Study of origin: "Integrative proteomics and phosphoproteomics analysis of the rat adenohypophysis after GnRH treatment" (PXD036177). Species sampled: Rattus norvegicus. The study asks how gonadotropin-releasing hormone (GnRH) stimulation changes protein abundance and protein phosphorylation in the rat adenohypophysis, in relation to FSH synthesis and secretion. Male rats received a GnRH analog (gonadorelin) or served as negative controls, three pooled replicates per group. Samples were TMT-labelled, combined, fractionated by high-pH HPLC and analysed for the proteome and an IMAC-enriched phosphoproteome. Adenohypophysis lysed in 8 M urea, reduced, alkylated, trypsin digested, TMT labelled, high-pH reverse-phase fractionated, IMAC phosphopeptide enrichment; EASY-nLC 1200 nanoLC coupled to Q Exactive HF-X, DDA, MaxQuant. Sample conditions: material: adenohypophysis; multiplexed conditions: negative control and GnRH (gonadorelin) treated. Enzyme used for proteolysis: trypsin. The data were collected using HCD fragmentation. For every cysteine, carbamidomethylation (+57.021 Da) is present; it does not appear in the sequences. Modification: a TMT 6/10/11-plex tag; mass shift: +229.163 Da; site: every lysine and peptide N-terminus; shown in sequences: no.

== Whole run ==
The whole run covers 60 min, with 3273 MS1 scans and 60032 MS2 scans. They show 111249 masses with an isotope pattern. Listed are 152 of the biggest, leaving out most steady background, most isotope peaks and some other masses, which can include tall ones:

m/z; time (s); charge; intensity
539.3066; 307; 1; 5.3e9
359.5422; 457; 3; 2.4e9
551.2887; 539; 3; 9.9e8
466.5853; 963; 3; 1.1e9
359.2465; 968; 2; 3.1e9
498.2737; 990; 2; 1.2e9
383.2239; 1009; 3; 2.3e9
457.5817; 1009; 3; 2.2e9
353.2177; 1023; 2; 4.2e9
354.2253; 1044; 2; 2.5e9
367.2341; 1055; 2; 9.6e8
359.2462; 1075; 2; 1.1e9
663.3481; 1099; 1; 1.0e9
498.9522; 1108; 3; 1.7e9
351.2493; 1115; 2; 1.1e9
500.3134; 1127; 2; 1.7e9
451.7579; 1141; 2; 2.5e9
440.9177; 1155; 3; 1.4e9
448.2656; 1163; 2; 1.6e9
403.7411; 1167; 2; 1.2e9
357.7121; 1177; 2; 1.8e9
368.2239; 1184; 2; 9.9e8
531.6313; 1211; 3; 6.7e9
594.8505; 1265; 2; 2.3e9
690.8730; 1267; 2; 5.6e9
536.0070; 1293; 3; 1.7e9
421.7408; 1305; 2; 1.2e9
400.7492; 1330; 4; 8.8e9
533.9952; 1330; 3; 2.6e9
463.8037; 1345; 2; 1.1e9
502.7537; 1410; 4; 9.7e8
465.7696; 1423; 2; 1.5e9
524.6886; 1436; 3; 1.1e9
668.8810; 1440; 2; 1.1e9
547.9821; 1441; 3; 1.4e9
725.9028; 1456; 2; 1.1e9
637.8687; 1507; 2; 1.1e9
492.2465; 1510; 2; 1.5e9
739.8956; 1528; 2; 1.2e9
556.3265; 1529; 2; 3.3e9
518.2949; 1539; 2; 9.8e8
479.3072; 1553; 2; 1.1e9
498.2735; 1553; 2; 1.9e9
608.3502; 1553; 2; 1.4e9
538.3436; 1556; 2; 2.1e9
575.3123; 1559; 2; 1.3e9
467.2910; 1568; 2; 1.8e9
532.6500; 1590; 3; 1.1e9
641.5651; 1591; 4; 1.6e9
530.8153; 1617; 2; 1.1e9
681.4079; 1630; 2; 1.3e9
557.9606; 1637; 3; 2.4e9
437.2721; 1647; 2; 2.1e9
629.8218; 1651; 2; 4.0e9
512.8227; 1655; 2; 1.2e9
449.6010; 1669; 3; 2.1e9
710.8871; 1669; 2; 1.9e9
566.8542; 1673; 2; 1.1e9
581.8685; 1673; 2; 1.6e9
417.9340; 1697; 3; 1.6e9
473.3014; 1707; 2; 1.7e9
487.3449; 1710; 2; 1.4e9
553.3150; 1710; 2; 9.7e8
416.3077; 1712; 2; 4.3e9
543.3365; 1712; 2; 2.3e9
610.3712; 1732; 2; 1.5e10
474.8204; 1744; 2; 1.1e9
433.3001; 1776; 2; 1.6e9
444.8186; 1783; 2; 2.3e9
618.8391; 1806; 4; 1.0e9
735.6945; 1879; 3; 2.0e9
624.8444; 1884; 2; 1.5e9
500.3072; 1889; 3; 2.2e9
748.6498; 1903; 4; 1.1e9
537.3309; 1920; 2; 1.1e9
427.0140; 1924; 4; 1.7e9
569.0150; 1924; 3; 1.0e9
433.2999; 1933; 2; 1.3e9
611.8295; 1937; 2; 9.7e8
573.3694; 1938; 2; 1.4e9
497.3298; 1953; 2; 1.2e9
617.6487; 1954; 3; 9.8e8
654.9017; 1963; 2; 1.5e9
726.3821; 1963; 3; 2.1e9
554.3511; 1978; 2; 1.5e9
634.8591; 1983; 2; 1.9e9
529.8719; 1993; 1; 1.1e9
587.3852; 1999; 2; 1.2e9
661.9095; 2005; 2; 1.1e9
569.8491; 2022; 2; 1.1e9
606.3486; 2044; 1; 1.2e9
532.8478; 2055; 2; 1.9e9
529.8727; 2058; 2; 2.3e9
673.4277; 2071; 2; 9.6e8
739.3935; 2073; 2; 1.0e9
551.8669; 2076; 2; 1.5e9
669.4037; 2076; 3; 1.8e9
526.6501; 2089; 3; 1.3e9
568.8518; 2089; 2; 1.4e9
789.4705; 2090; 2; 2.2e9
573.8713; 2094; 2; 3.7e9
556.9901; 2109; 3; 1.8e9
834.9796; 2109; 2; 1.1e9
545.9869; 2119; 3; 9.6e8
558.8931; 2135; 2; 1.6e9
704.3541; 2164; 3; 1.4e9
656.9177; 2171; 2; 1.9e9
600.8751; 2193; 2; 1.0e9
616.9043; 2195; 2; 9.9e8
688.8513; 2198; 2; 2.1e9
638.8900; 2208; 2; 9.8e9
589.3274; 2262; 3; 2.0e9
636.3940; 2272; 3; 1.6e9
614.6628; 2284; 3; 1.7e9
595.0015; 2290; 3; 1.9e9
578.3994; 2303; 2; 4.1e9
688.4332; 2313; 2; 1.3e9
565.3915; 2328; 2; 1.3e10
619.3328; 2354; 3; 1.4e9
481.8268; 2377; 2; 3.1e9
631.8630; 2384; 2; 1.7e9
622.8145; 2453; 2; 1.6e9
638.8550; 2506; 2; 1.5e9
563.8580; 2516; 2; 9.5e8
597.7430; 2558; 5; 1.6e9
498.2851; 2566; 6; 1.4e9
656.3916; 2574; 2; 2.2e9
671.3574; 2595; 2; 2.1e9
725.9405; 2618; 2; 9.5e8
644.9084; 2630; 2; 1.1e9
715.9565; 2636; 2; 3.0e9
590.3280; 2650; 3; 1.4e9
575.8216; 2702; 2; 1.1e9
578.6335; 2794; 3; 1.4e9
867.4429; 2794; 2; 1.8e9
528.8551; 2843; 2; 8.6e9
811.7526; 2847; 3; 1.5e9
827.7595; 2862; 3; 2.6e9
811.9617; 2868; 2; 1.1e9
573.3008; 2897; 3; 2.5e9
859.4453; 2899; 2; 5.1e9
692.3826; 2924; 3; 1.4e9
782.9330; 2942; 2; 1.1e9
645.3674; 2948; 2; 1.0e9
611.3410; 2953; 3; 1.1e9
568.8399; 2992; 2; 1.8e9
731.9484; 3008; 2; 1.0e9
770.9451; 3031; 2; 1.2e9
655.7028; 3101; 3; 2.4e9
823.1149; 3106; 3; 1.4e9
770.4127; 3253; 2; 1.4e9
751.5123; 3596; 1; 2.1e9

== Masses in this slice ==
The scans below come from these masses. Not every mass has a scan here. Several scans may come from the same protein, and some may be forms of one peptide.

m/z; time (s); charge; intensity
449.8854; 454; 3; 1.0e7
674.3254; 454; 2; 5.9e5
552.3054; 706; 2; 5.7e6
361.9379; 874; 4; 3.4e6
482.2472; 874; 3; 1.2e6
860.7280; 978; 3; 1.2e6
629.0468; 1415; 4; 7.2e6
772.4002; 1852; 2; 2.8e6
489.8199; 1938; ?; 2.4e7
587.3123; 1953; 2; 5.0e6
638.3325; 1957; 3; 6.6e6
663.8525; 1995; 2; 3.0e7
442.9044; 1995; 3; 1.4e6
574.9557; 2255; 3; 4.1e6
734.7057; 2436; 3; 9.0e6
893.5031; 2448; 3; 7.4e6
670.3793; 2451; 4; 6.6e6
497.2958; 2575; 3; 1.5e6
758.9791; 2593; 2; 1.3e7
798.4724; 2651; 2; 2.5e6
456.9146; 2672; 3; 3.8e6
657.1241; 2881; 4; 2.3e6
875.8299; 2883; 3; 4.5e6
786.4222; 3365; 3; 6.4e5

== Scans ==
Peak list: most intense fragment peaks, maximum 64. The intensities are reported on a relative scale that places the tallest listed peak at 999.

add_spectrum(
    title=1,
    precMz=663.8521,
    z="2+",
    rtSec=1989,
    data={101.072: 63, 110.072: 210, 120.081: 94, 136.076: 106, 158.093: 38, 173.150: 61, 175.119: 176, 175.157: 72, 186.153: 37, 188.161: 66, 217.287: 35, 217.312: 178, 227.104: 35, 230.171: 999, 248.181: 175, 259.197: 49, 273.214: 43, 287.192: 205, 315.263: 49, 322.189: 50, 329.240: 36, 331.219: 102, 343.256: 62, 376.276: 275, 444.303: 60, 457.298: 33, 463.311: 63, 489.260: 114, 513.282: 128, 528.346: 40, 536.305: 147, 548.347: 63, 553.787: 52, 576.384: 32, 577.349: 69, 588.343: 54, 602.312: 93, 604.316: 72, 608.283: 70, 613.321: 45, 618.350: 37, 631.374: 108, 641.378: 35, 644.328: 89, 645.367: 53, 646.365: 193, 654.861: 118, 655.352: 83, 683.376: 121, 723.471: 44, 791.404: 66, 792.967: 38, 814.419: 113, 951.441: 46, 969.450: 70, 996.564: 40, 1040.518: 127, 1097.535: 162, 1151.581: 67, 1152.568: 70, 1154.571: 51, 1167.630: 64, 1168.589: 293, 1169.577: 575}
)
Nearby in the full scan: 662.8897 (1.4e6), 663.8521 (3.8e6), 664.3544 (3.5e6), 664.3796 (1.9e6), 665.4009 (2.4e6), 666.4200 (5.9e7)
Peak labels:
ion	m/z
y1+	376.276
y2+	536.305
y3+	683.376
y4+	814.419
y6+	1040.518
b1+	287.192
b3+	513.282
b4+	644.328
b5+	791.404
b6+	951.441
a1+	259.197
Imm-F	120.081
cleaved tag	230.171
Best hit: GPEMFCK
Certainty: 99%
Other possibilities: none in contention

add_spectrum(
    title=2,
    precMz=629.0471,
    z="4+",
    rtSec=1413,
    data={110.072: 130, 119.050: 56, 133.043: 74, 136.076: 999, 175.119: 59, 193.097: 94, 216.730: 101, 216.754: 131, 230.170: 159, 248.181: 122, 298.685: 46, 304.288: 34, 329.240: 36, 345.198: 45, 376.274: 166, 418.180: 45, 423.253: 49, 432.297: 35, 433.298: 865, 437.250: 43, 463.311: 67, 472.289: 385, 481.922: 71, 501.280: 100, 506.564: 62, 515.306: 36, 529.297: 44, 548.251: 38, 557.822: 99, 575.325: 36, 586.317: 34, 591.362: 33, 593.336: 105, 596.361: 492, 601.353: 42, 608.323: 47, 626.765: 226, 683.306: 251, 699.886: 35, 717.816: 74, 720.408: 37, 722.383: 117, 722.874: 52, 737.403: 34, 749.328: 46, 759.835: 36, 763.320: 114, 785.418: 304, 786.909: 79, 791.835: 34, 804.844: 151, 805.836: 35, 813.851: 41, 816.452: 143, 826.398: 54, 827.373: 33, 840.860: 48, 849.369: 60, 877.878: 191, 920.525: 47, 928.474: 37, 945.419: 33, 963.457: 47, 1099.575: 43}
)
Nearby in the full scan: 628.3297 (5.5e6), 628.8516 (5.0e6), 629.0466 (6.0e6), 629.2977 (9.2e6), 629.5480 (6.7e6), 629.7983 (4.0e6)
Peak labels:
ion	m/z
y1+	376.274
y2+	433.298
y3+	596.361
y3++	298.685
y5+	816.452
b1+	345.198
b6+	826.398
b7+	963.457
b9++	626.765
b9+++	418.180
b10++	683.306
b11++	763.320
b12++	813.851
b13++	849.369
b14++	877.878
b12-H2O++	804.844
Imm-H	110.072
Imm-C(cam)	133.043
Imm-Y	136.076
cleaved tag	230.170
Best hit: DHTAGDHCELCTAGYYGK
Certainty: 99%
Other possibilities: none in contention

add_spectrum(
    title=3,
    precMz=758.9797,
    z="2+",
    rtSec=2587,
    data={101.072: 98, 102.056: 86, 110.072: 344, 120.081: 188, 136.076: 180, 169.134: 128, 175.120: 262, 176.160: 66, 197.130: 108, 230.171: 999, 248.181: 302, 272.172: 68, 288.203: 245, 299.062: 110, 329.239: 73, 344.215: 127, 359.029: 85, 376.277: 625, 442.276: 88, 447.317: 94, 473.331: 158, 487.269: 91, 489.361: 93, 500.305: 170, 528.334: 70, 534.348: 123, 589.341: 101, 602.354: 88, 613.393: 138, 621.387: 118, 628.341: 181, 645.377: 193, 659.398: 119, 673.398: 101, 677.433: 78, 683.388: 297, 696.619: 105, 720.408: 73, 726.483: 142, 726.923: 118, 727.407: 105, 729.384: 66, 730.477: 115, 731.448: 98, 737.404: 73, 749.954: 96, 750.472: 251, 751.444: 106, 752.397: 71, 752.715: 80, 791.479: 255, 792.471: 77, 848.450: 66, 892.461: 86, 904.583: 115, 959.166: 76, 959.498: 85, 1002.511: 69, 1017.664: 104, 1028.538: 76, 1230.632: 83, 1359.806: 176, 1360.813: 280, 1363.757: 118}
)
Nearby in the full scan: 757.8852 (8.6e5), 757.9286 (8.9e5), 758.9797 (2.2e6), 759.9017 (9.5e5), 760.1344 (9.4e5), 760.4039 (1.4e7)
Peak labels:
ion	m/z
y1+	376.277
y2+	447.317
y3+	534.348
y4+	621.387
y6+	791.479
y7+	904.583
y8+	1017.664
b1+	344.215
b3+	500.305
b4+	613.393
b5+	726.483
prec-NH3++	750.472
cleaved tag	230.171
Best hit: NGVLLGISSAK
Certainty: 99%
Other possibilities: none in contention

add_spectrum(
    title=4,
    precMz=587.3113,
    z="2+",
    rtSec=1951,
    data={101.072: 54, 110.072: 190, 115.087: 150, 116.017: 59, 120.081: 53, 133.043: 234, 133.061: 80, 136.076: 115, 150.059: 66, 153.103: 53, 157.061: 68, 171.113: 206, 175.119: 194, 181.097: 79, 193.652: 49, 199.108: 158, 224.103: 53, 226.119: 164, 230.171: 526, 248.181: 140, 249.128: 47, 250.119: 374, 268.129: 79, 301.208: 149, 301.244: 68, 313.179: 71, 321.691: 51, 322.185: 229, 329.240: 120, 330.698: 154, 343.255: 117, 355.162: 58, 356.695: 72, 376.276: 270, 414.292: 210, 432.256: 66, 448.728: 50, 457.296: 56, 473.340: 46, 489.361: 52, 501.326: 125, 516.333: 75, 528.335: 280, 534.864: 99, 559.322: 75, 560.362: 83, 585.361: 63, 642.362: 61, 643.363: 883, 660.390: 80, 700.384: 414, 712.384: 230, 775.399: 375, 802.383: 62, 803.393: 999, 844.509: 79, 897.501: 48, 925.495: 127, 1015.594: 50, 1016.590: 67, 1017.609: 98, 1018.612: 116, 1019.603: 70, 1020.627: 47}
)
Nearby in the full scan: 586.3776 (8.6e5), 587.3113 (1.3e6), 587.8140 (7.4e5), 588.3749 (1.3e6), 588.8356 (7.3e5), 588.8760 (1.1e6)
Peak labels:
ion	m/z
y1+	150.059
y2+	249.128
b1+	343.255
b2+	457.296
b3+	585.361
b4+	700.384
b6+	925.495
a6+	897.501
Imm-Q	101.072
cleaved tag	230.171
Best hit: INQDPQVM
Certainty: 75%
Other possibilities: none in contention

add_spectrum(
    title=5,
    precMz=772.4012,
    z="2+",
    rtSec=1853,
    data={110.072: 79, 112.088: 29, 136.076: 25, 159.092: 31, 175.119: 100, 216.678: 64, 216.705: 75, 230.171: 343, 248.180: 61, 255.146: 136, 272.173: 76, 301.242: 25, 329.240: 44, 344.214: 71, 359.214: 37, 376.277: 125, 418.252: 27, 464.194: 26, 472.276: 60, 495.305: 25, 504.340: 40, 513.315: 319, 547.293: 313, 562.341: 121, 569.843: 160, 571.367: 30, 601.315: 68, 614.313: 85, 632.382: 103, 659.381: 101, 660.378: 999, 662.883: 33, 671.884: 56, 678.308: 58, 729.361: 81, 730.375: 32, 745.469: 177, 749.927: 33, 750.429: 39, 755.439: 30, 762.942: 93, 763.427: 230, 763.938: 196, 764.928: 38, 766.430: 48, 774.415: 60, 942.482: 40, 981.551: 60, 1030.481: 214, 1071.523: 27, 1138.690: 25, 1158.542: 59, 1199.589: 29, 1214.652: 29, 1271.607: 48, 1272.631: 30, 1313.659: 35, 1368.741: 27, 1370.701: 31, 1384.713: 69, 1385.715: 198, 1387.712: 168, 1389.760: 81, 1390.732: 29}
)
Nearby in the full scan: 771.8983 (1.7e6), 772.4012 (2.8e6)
Peak labels:
ion	m/z
y1+	175.119
y2+	272.173
y4+	513.315
y7+	942.482
y8+	1071.523
y9+	1199.589
b1+	344.214
b2+	472.276
b3+	601.315
b6+	1030.481
b7+	1158.542
y2-NH3+	255.146
y4-H2O+	495.305
Imm-R-NH3	112.088
Imm-W	159.092
cleaved tag	230.171
Best hit: NQEQWDQLPR as its M+1 isotope
Certainty: 99%
Other possibilities: none in contention

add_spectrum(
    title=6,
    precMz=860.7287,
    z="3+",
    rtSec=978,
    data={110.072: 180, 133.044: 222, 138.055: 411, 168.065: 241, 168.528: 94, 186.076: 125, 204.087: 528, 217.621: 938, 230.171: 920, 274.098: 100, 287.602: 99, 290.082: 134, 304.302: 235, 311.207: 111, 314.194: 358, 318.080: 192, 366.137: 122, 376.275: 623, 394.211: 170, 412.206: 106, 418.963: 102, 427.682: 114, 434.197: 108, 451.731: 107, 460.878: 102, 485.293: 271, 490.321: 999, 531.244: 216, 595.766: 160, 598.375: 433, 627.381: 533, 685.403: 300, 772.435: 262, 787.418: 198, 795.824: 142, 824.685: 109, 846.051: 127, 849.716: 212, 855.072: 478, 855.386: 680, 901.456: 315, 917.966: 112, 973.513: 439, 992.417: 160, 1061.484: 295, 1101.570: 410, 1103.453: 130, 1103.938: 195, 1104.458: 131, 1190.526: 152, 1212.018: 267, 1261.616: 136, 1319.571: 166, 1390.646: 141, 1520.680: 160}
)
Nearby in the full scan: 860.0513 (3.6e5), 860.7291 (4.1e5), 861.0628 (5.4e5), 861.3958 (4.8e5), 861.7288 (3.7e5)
Peak labels:
ion	m/z
y1+	376.275
y2+	490.321
y3+	627.381
y3++	314.194
y4+	787.418
y4++	394.211
y5+	901.456
y6+	1061.484
y6++	531.244
y7+	1190.526
y7++	595.766
y8+	1319.571
b3+	485.293
b4+	598.375
b5+	685.403
b6+	772.435
b8+	973.513
b9+	1101.570
b10+	1261.616
b11+	1390.646
y10-NH3++	795.824
int CE	290.082
Imm-H	110.072
Imm-C(cam)	133.044
cleaved tag	230.171
Best hit: PGTISSSNQCEECNCHNK
Certainty: 99%
Other possibilities: none in contention

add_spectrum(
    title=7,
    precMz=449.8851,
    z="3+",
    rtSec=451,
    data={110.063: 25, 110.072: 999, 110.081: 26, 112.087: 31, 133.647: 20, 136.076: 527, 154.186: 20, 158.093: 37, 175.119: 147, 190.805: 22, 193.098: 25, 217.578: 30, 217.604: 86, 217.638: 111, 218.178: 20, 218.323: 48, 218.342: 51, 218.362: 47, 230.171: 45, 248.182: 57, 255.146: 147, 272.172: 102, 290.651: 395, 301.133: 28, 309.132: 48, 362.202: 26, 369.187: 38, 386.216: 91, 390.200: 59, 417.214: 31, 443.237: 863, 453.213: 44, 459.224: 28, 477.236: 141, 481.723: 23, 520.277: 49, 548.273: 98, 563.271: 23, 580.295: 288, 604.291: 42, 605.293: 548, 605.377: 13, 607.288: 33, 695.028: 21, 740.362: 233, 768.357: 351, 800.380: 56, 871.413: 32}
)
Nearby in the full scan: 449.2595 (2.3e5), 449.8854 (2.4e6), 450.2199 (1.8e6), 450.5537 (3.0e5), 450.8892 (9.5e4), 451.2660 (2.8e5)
Peak labels:
ion	m/z
y1+	175.119
y2+	272.172
y3+	386.216
y4+	443.237
y5+	580.295
y5++	290.651
y7+	800.380
y8+	871.413
b1+	390.200
b2+	477.236
b3+	548.273
b4+	605.293
b5+	768.357
b6++	453.213
b7++	481.723
y1-NH3+	158.093
y2-NH3+	255.146
y3-NH3+	369.187
y5-NH3+	563.271
b2-H2O+	459.224
a1+	362.202
a3+	520.277
a5+	740.362
int HGN	309.132
Imm-H	110.072
Imm-R-NH3	112.087
Imm-Y	136.076
cleaved tag	230.171
Best hit: CSAGYHGNPR
Certainty: 99%
Other possibilities: none in contention

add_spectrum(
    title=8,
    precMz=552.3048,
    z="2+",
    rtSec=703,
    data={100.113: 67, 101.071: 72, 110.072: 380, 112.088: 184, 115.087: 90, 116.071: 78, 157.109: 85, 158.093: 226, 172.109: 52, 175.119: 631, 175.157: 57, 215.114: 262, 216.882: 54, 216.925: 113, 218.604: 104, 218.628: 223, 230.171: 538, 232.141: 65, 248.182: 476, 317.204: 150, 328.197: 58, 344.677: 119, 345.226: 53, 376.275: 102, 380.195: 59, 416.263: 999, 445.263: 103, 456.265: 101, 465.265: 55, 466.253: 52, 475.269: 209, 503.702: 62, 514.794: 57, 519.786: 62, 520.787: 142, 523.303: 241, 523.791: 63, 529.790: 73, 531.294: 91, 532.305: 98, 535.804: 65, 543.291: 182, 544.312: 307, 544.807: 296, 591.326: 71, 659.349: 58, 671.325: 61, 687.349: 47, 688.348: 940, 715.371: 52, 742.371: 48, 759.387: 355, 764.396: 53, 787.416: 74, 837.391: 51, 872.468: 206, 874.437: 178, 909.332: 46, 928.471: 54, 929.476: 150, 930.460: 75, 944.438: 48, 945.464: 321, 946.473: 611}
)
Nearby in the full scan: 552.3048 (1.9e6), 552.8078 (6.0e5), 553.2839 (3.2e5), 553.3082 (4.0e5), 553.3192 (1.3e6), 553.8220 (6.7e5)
Peak labels:
ion	m/z
y1+	175.119
y2+	232.141
y3+	345.226
y4+	416.263
y5+	531.294
y6+	659.349
y7+	787.416
b1+	317.204
b2+	445.263
b4+	688.348
b5+	759.387
b6+	872.468
y1-H2O+	157.109
y1-NH3+	158.093
y2-NH3+	215.114
y3-NH3+	328.197
b4-NH3+	671.325
Imm-Q	101.071
Imm-R-NH3	112.088
cleaved tag	230.171
Best hit: SQQDALGR
Certainty: 99%
Other possibilities: none in contention

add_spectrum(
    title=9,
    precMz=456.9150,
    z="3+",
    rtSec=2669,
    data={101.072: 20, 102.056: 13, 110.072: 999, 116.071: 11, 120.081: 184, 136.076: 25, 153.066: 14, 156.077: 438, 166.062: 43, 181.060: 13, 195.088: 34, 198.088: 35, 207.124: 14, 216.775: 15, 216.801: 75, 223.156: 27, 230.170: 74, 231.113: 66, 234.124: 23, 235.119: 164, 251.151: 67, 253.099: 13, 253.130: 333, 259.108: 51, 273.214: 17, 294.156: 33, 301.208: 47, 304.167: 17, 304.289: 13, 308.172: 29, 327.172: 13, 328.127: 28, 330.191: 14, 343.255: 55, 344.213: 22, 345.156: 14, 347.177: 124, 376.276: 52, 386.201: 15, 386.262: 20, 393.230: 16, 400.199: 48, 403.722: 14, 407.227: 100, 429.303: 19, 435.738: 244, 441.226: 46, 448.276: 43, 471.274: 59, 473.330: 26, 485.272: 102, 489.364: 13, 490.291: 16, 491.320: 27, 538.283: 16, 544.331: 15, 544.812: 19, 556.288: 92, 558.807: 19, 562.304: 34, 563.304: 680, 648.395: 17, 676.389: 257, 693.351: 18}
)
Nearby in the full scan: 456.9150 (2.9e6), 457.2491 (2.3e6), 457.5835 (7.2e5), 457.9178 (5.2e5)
Peak labels:
ion	m/z
y1+	156.077
y2+	253.130
y3+	400.199
y5+	556.288
y6+	693.351
y6++	347.177
y7++	403.722
b1+	301.208
b2+	448.276
b3+	563.304
b4+	676.389
b5++	407.227
b6++	435.738
b7++	485.272
b8++	558.807
y2-H2O+	235.119
a1+	273.214
a4+	648.395
int HG	195.088
int LH-CO	223.156
int LH	251.151
int HGV	294.156
int GVF	304.167
int LHG	308.172
int HGVF	441.226
Imm-H	110.072
Imm-F	120.081
cleaved tag	230.170
Best hit: AFDLHGVFPH
Certainty: 99%
Other possibilities: none in contention

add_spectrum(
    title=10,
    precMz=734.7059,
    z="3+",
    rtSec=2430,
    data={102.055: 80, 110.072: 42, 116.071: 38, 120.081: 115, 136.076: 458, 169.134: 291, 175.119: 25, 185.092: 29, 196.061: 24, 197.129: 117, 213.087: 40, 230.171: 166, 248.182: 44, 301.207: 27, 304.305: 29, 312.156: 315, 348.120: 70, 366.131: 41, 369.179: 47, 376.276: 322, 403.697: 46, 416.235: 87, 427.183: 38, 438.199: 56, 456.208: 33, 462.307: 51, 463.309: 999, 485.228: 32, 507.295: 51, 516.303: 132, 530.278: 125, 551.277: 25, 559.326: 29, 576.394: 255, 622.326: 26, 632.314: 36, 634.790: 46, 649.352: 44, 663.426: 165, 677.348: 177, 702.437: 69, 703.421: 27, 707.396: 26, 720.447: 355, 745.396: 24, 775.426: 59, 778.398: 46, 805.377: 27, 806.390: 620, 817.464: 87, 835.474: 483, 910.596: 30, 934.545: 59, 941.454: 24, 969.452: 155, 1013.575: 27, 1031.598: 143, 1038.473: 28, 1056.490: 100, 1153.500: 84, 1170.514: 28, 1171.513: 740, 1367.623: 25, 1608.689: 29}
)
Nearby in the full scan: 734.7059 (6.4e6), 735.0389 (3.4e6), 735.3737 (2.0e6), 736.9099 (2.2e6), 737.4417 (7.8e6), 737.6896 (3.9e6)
Peak labels:
ion	m/z
y1+	376.276
y2+	463.309
y3+	576.394
y4+	663.426
y5+	720.447
y6+	835.474
y7+	934.545
y8+	1031.598
y8++	516.303
b1+	301.207
b2+	416.235
b3+	530.278
b4+	677.348
b5+	806.390
b6+	969.452
b7+	1056.490
b8+	1171.513
b10+	1367.623
y5-H2O+	702.437
y5-NH3+	703.421
y6-H2O+	817.464
y8-H2O++	507.295
b7-H2O+	1038.473
b8-H2O+	1153.500
a4+	649.352
a5+	778.398
a6+	941.454
int PV-CO	169.134
int DP-CO	185.092
int PV	197.129
int DP	213.087
int DPV	312.156
int YSD-H2O	348.120
int YSD	366.131
int PVDG	369.179
int DPVD	427.183
int PVDGS	456.208
Imm-E	102.055
Imm-F	120.081
Imm-Y	136.076
cleaved tag	230.171
Best hit: ADNFEYSDPVDGSISK
Certainty: 99%
Other possibilities: none in contention

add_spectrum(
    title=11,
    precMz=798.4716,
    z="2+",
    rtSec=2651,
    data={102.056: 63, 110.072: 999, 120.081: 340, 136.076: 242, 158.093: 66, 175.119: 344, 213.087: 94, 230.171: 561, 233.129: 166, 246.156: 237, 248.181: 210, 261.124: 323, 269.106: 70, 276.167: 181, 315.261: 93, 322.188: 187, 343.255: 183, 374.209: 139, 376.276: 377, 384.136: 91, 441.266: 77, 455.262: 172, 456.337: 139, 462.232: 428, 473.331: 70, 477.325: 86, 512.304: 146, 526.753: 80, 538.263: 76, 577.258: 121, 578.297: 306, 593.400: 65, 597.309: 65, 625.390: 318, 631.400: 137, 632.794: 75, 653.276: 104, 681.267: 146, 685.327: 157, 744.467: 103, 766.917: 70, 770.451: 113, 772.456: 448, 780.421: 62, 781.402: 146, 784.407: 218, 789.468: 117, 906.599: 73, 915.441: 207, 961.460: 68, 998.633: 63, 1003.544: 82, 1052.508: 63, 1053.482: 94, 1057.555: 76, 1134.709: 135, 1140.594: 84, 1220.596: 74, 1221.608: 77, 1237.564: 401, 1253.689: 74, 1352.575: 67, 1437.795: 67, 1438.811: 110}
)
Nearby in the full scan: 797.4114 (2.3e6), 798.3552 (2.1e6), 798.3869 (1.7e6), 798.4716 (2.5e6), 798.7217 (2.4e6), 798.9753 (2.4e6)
Peak labels:
ion	m/z
y1+	175.119
y2+	276.167
y4+	462.232
y5+	577.258
y9+	1003.544
y10+	1140.594
y11+	1253.689
b1+	343.255
b2+	456.337
b3+	593.400
b6+	906.599
b8+	1134.709
y1-NH3+	158.093
a1+	315.261
prec-H2O++	789.468
Imm-E	102.056
Imm-H	110.072
cleaved tag	230.171
Best hit: ILHSILLN(deam)GETR
Certainty: 99%
Other possibilities: none in contention

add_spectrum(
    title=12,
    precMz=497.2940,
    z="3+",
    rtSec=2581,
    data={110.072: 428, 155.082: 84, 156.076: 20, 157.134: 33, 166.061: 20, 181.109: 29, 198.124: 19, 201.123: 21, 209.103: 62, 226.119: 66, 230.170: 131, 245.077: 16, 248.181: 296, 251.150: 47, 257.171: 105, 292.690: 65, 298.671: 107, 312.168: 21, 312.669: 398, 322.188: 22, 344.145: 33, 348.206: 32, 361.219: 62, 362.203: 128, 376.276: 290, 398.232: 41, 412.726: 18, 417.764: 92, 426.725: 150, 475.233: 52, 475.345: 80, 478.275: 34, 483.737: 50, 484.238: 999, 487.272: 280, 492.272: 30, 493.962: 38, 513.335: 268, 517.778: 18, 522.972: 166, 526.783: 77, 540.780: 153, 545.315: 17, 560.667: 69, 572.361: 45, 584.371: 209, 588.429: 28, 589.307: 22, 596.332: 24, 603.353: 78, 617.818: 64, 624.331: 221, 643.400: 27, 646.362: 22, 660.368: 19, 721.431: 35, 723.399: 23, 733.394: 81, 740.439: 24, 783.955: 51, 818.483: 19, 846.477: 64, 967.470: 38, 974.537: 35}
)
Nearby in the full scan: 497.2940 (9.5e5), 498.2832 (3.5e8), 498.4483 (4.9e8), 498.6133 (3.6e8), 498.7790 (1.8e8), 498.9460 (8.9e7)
Peak labels:
ion	m/z
y1+	376.276
y2+	513.335
y2++	257.171
y3+	584.371
y3++	292.690
y4+	721.431
y4++	361.219
y5++	417.764
int LHA	322.188
Imm-H	110.072
cleaved tag	230.170
Best hit: WHTLHAHK as its M+2 isotope
Certainty: 95%
Other possibilities: none in contention

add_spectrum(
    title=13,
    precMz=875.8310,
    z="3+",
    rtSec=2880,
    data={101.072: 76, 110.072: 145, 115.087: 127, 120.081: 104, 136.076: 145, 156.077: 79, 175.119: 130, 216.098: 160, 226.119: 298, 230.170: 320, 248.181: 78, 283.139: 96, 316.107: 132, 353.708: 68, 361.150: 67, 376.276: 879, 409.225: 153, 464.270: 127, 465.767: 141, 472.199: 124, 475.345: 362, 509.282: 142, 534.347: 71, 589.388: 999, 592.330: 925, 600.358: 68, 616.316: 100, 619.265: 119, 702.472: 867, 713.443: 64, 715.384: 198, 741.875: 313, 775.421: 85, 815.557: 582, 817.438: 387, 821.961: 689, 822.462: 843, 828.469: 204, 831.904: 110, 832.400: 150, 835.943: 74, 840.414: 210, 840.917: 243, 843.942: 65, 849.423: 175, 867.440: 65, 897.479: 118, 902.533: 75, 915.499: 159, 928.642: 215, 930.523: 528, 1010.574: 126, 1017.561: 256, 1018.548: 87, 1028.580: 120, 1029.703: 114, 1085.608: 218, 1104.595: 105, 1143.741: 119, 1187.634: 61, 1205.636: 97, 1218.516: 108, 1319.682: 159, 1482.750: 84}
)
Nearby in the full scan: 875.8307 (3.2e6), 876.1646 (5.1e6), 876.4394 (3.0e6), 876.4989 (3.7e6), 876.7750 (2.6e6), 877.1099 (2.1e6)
Peak labels:
ion	m/z
y1+	376.276
y2+	475.345
y3+	589.388
y4+	702.472
y5+	815.557
y6+	928.642
y8+	1143.741
b2+	464.270
b3+	592.330
b5+	817.438
b6+	930.523
b7+	1017.561
b8+	1104.595
b9+	1205.636
b10+	1319.682
b11+	1482.750
b9-H2O+	1187.634
a6+	902.533
int TN	216.098
int QP	226.119
Imm-Q	101.072
Imm-Y	136.076
cleaved tag	230.170
Best hit: AYQPQISSTNYNTLLLNVK
Certainty: 99%
Other possibilities: none in contention

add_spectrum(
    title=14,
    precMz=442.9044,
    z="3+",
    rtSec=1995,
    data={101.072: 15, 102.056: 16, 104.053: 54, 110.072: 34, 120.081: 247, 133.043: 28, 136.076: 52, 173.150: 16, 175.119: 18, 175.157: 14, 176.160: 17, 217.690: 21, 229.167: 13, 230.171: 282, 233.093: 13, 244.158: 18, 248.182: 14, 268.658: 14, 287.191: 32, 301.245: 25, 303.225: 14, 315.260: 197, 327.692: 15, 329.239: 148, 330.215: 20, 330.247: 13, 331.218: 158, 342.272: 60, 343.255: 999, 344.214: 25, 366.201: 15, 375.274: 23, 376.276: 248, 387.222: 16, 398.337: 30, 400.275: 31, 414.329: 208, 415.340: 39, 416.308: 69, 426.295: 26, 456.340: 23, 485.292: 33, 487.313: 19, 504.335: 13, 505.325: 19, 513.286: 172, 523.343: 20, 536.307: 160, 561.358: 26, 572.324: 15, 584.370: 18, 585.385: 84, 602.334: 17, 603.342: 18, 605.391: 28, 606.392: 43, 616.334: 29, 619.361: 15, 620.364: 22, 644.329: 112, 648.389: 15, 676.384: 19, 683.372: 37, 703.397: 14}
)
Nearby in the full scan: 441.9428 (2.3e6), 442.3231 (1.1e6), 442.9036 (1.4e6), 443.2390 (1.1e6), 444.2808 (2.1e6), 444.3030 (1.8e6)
The same neutral mass as scan 1, in a different charge state and at about the same time. Recurring here: that scan's b1+, b3+, b4+, y1+, y2+ and y3+.
Peak labels:
ion	m/z
y1+	376.276
y2+	536.307
y2++	268.658
y3+	683.372
b1+	287.191
b3+	513.286
b4+	644.329
a3+	485.292
a4+	616.334
Imm-E	102.056
Imm-M	104.053
Imm-F	120.081
Imm-C(cam)	133.043
cleaved tag	230.171
Best hit: GPEMFCK
Certainty: 98%
Other possibilities: none in contention

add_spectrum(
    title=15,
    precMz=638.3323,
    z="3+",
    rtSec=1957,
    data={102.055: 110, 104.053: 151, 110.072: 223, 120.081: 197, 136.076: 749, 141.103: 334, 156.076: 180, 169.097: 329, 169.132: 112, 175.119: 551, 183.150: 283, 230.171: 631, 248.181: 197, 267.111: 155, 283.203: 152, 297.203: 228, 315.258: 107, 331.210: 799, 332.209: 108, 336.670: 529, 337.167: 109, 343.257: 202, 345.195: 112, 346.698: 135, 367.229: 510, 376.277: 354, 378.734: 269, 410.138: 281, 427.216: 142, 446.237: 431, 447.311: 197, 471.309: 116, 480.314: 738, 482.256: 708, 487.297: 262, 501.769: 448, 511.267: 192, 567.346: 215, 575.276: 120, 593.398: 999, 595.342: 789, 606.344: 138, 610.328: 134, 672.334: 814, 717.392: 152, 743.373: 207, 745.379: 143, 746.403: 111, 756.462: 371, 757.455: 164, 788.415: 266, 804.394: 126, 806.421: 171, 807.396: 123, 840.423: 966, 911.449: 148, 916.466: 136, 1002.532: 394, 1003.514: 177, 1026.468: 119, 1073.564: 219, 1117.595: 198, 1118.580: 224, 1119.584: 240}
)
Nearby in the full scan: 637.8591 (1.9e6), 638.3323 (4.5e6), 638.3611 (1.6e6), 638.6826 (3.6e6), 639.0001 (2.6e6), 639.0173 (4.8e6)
Peak labels:
ion	m/z
y1+	175.119
y3+	331.210
y4+	446.237
y5+	575.276
y6+	672.334
y6++	336.670
y7+	743.373
y8+	840.423
b1+	367.229
b2+	480.314
b3+	593.398
b3++	297.203
b4+	756.462
b4++	378.734
b6+	1002.532
b6++	501.769
b7+	1073.564
int AP-CO	141.103
int AP	169.097
int YMD	410.138
Imm-E	102.055
Imm-M	104.053
Imm-H	110.072
Imm-Y	136.076
cleaved tag	230.171
Best hit: HIIYMDAPAPEN(deam)GVR
Certainty: 99%
Other possibilities: none in contention

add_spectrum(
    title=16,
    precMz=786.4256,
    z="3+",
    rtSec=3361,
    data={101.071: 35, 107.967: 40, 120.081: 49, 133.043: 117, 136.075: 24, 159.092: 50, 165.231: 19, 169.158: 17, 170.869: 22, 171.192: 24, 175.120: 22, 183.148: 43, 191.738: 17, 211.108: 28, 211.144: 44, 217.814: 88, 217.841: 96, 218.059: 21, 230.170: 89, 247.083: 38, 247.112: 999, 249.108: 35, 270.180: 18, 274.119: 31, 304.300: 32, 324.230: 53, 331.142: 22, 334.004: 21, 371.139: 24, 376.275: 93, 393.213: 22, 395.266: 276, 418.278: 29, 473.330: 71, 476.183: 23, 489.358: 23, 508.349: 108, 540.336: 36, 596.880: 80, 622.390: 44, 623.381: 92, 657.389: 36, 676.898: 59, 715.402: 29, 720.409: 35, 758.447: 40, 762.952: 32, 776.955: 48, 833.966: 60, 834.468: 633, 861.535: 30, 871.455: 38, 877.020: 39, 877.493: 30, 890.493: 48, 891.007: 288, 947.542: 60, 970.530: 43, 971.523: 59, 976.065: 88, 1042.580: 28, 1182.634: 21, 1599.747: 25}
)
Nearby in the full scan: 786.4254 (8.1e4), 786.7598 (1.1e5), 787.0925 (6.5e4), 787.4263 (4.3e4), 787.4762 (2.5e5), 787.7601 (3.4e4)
Peak labels: -
Best hit: no peptide assigned

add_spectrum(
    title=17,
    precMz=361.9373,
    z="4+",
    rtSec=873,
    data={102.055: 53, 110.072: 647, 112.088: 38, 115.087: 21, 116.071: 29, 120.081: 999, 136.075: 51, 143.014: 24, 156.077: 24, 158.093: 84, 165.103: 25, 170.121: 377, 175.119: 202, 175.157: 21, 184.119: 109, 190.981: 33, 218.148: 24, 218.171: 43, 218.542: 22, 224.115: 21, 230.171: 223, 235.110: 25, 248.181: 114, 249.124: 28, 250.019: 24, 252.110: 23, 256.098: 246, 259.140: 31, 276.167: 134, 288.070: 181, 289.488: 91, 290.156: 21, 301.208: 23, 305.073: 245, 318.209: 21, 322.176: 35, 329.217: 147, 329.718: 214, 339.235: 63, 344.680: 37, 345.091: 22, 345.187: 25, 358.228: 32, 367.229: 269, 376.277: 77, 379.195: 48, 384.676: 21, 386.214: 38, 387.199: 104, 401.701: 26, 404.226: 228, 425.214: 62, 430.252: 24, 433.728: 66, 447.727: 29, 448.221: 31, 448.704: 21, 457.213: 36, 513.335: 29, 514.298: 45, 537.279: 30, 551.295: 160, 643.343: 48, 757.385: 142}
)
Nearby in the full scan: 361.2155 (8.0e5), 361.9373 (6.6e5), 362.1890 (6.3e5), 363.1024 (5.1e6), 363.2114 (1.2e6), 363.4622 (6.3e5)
Peak labels:
ion	m/z
y1+	175.119
y2+	276.167
y3+	404.226
y4+	551.295
y5++	344.680
y6++	401.701
b1+	367.229
b1++	184.119
b2+	514.298
b3+	643.343
b3++	322.176
b4+	757.385
b4++	379.195
b5++	447.727
y1-NH3+	158.093
y2-NH3+	259.140
y3-H2O+	386.214
y3-NH3+	387.199
y7-H2O++	457.213
a1+	339.235
int NH-CO	224.115
int NH	252.110
Imm-E	102.055
Imm-H	110.072
Imm-R-NH3	112.088
Imm-F	120.081
cleaved tag	230.171
Best hit: HFENHFQTR
Certainty: 99%
Other possibilities: none in contention

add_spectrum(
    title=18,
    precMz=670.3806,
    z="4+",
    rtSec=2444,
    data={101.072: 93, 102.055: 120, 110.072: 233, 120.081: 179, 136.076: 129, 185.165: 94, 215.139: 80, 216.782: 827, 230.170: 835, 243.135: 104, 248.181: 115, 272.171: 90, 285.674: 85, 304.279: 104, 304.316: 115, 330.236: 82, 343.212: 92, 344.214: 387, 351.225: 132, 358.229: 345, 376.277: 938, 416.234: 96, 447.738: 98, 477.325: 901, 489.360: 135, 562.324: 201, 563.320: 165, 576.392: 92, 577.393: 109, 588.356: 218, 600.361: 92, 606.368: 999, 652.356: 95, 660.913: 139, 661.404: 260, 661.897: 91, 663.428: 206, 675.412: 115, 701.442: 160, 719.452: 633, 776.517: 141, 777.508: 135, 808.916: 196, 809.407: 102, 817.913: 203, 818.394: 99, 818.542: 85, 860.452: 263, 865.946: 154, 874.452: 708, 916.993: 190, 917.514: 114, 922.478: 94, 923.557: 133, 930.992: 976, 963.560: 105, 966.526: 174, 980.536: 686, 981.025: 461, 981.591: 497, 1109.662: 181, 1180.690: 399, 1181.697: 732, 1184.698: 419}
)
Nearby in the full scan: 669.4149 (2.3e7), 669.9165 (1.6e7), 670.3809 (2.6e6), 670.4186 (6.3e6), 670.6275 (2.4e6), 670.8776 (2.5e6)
Peak labels:
ion	m/z
y1+	376.277
y2+	477.325
y3+	606.368
y4+	719.452
b1+	344.214
b13++	817.913
b14++	874.452
b15++	930.992
b16++	980.536
y3-H2O+	588.356
y4-H2O+	701.442
y4-H2O++	351.225
b14-NH3++	865.946
b15-NH3++	922.478
int IE-CO	215.139
int IE	243.135
Imm-Q	101.072
Imm-E	102.055
cleaved tag	230.170
Best hit: NPPNQSSNERPPSLLVIETK
Certainty: 99%
Other possibilities: none in contention

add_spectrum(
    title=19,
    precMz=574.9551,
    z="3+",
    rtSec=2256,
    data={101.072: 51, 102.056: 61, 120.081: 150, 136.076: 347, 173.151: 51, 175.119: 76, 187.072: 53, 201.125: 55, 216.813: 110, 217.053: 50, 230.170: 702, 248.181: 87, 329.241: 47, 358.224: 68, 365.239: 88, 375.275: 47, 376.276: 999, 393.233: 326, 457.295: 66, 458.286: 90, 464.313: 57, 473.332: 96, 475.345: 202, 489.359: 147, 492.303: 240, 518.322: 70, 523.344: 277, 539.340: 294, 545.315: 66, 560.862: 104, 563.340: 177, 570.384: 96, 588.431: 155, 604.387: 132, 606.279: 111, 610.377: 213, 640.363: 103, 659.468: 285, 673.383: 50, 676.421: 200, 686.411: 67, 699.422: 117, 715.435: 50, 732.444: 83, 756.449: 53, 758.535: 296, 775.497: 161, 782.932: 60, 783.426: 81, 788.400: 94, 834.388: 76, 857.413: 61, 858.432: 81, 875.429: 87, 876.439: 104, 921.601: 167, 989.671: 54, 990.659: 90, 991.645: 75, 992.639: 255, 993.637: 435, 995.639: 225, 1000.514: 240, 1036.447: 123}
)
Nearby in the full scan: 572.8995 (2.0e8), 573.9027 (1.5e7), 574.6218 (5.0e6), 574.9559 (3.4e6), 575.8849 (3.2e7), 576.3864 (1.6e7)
Peak labels:
ion	m/z
y1+	376.276
y2+	523.344
y3+	686.411
b3+	606.279
b5+	834.388
b7+	1036.447
y4-H2O+	783.426
Imm-E	102.056
Imm-F	120.081
Imm-Y	136.076
cleaved tag	230.170
Best hit: ECSLDSDYFK as its M+1 isotope
Certainty: 99%
Other possibilities: none in contention

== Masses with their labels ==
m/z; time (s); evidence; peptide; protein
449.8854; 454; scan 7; CSAGYHGNPR; Lama1
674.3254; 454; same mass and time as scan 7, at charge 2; CSAGYHGNPR; Lama1
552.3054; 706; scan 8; SQQDALGR; Lama1
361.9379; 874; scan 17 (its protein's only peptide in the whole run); HFENHFQTR; Dnajb9 (rests on one peptide)
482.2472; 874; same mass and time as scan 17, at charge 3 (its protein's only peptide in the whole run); HFENHFQTR; Dnajb9 (rests on one peptide)
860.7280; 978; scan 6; PGTISSSNQCEECNCHNK; Lama1
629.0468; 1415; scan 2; DHTAGDHCELCTAGYYGK; Lama1
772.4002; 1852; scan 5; NQEQWDQLPR as its M+1 isotope; Ube4b
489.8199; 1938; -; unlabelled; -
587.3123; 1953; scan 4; INQDPQVM (uncertain); Pgm1, if the peptide is right
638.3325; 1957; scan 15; HIIYMDAPAPEN(deam)GVR; Lama1
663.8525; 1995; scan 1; GPEMFCK; Lama1
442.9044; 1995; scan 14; GPEMFCK; Lama1
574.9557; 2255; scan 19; ECSLDSDYFK as its M+1 isotope; Ube4b
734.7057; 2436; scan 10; ADNFEYSDPVDGSISK; Pgm1
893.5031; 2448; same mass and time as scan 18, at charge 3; NPPNQSSNERPPSLLVIETK; U2surp
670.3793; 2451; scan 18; NPPNQSSNERPPSLLVIETK; U2surp
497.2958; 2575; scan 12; WHTLHAHK as its M+2 isotope; Lama1
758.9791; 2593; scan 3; NGVLLGISSAK; Lama1
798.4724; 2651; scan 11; ILHSILLN(deam)GETR; Ube4b
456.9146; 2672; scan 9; AFDLHGVFPH; Lama1
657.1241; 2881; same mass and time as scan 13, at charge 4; AYQPQISSTNYNTLLLNVK; Lama1
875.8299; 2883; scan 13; AYQPQISSTNYNTLLLNVK; Lama1
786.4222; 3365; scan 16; unlabelled; -

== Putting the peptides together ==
- Scans 1, 2, 3, 6, 7, 8, 9, 12, 13, 14 and 15: 10 peptides of Basement membrane-specific heparan sulfate proteoglycan core protein (Lama1, D4A409). These scans cover residues 52-58, 322-339, 548-555, 1275-1289, 1431-1448, 1498-1507, 2136-2154, 2934-2944, 2985-2992 and 3067-3076 of its 3083 residues.
- Scans 5, 11 and 19: 3 peptides of Ubiquitin conjugation factor E4 (Ube4b, A0A8I6GAW9). These scans cover residues 619-628, 729-740 and 1143-1152 of its 1388 residues.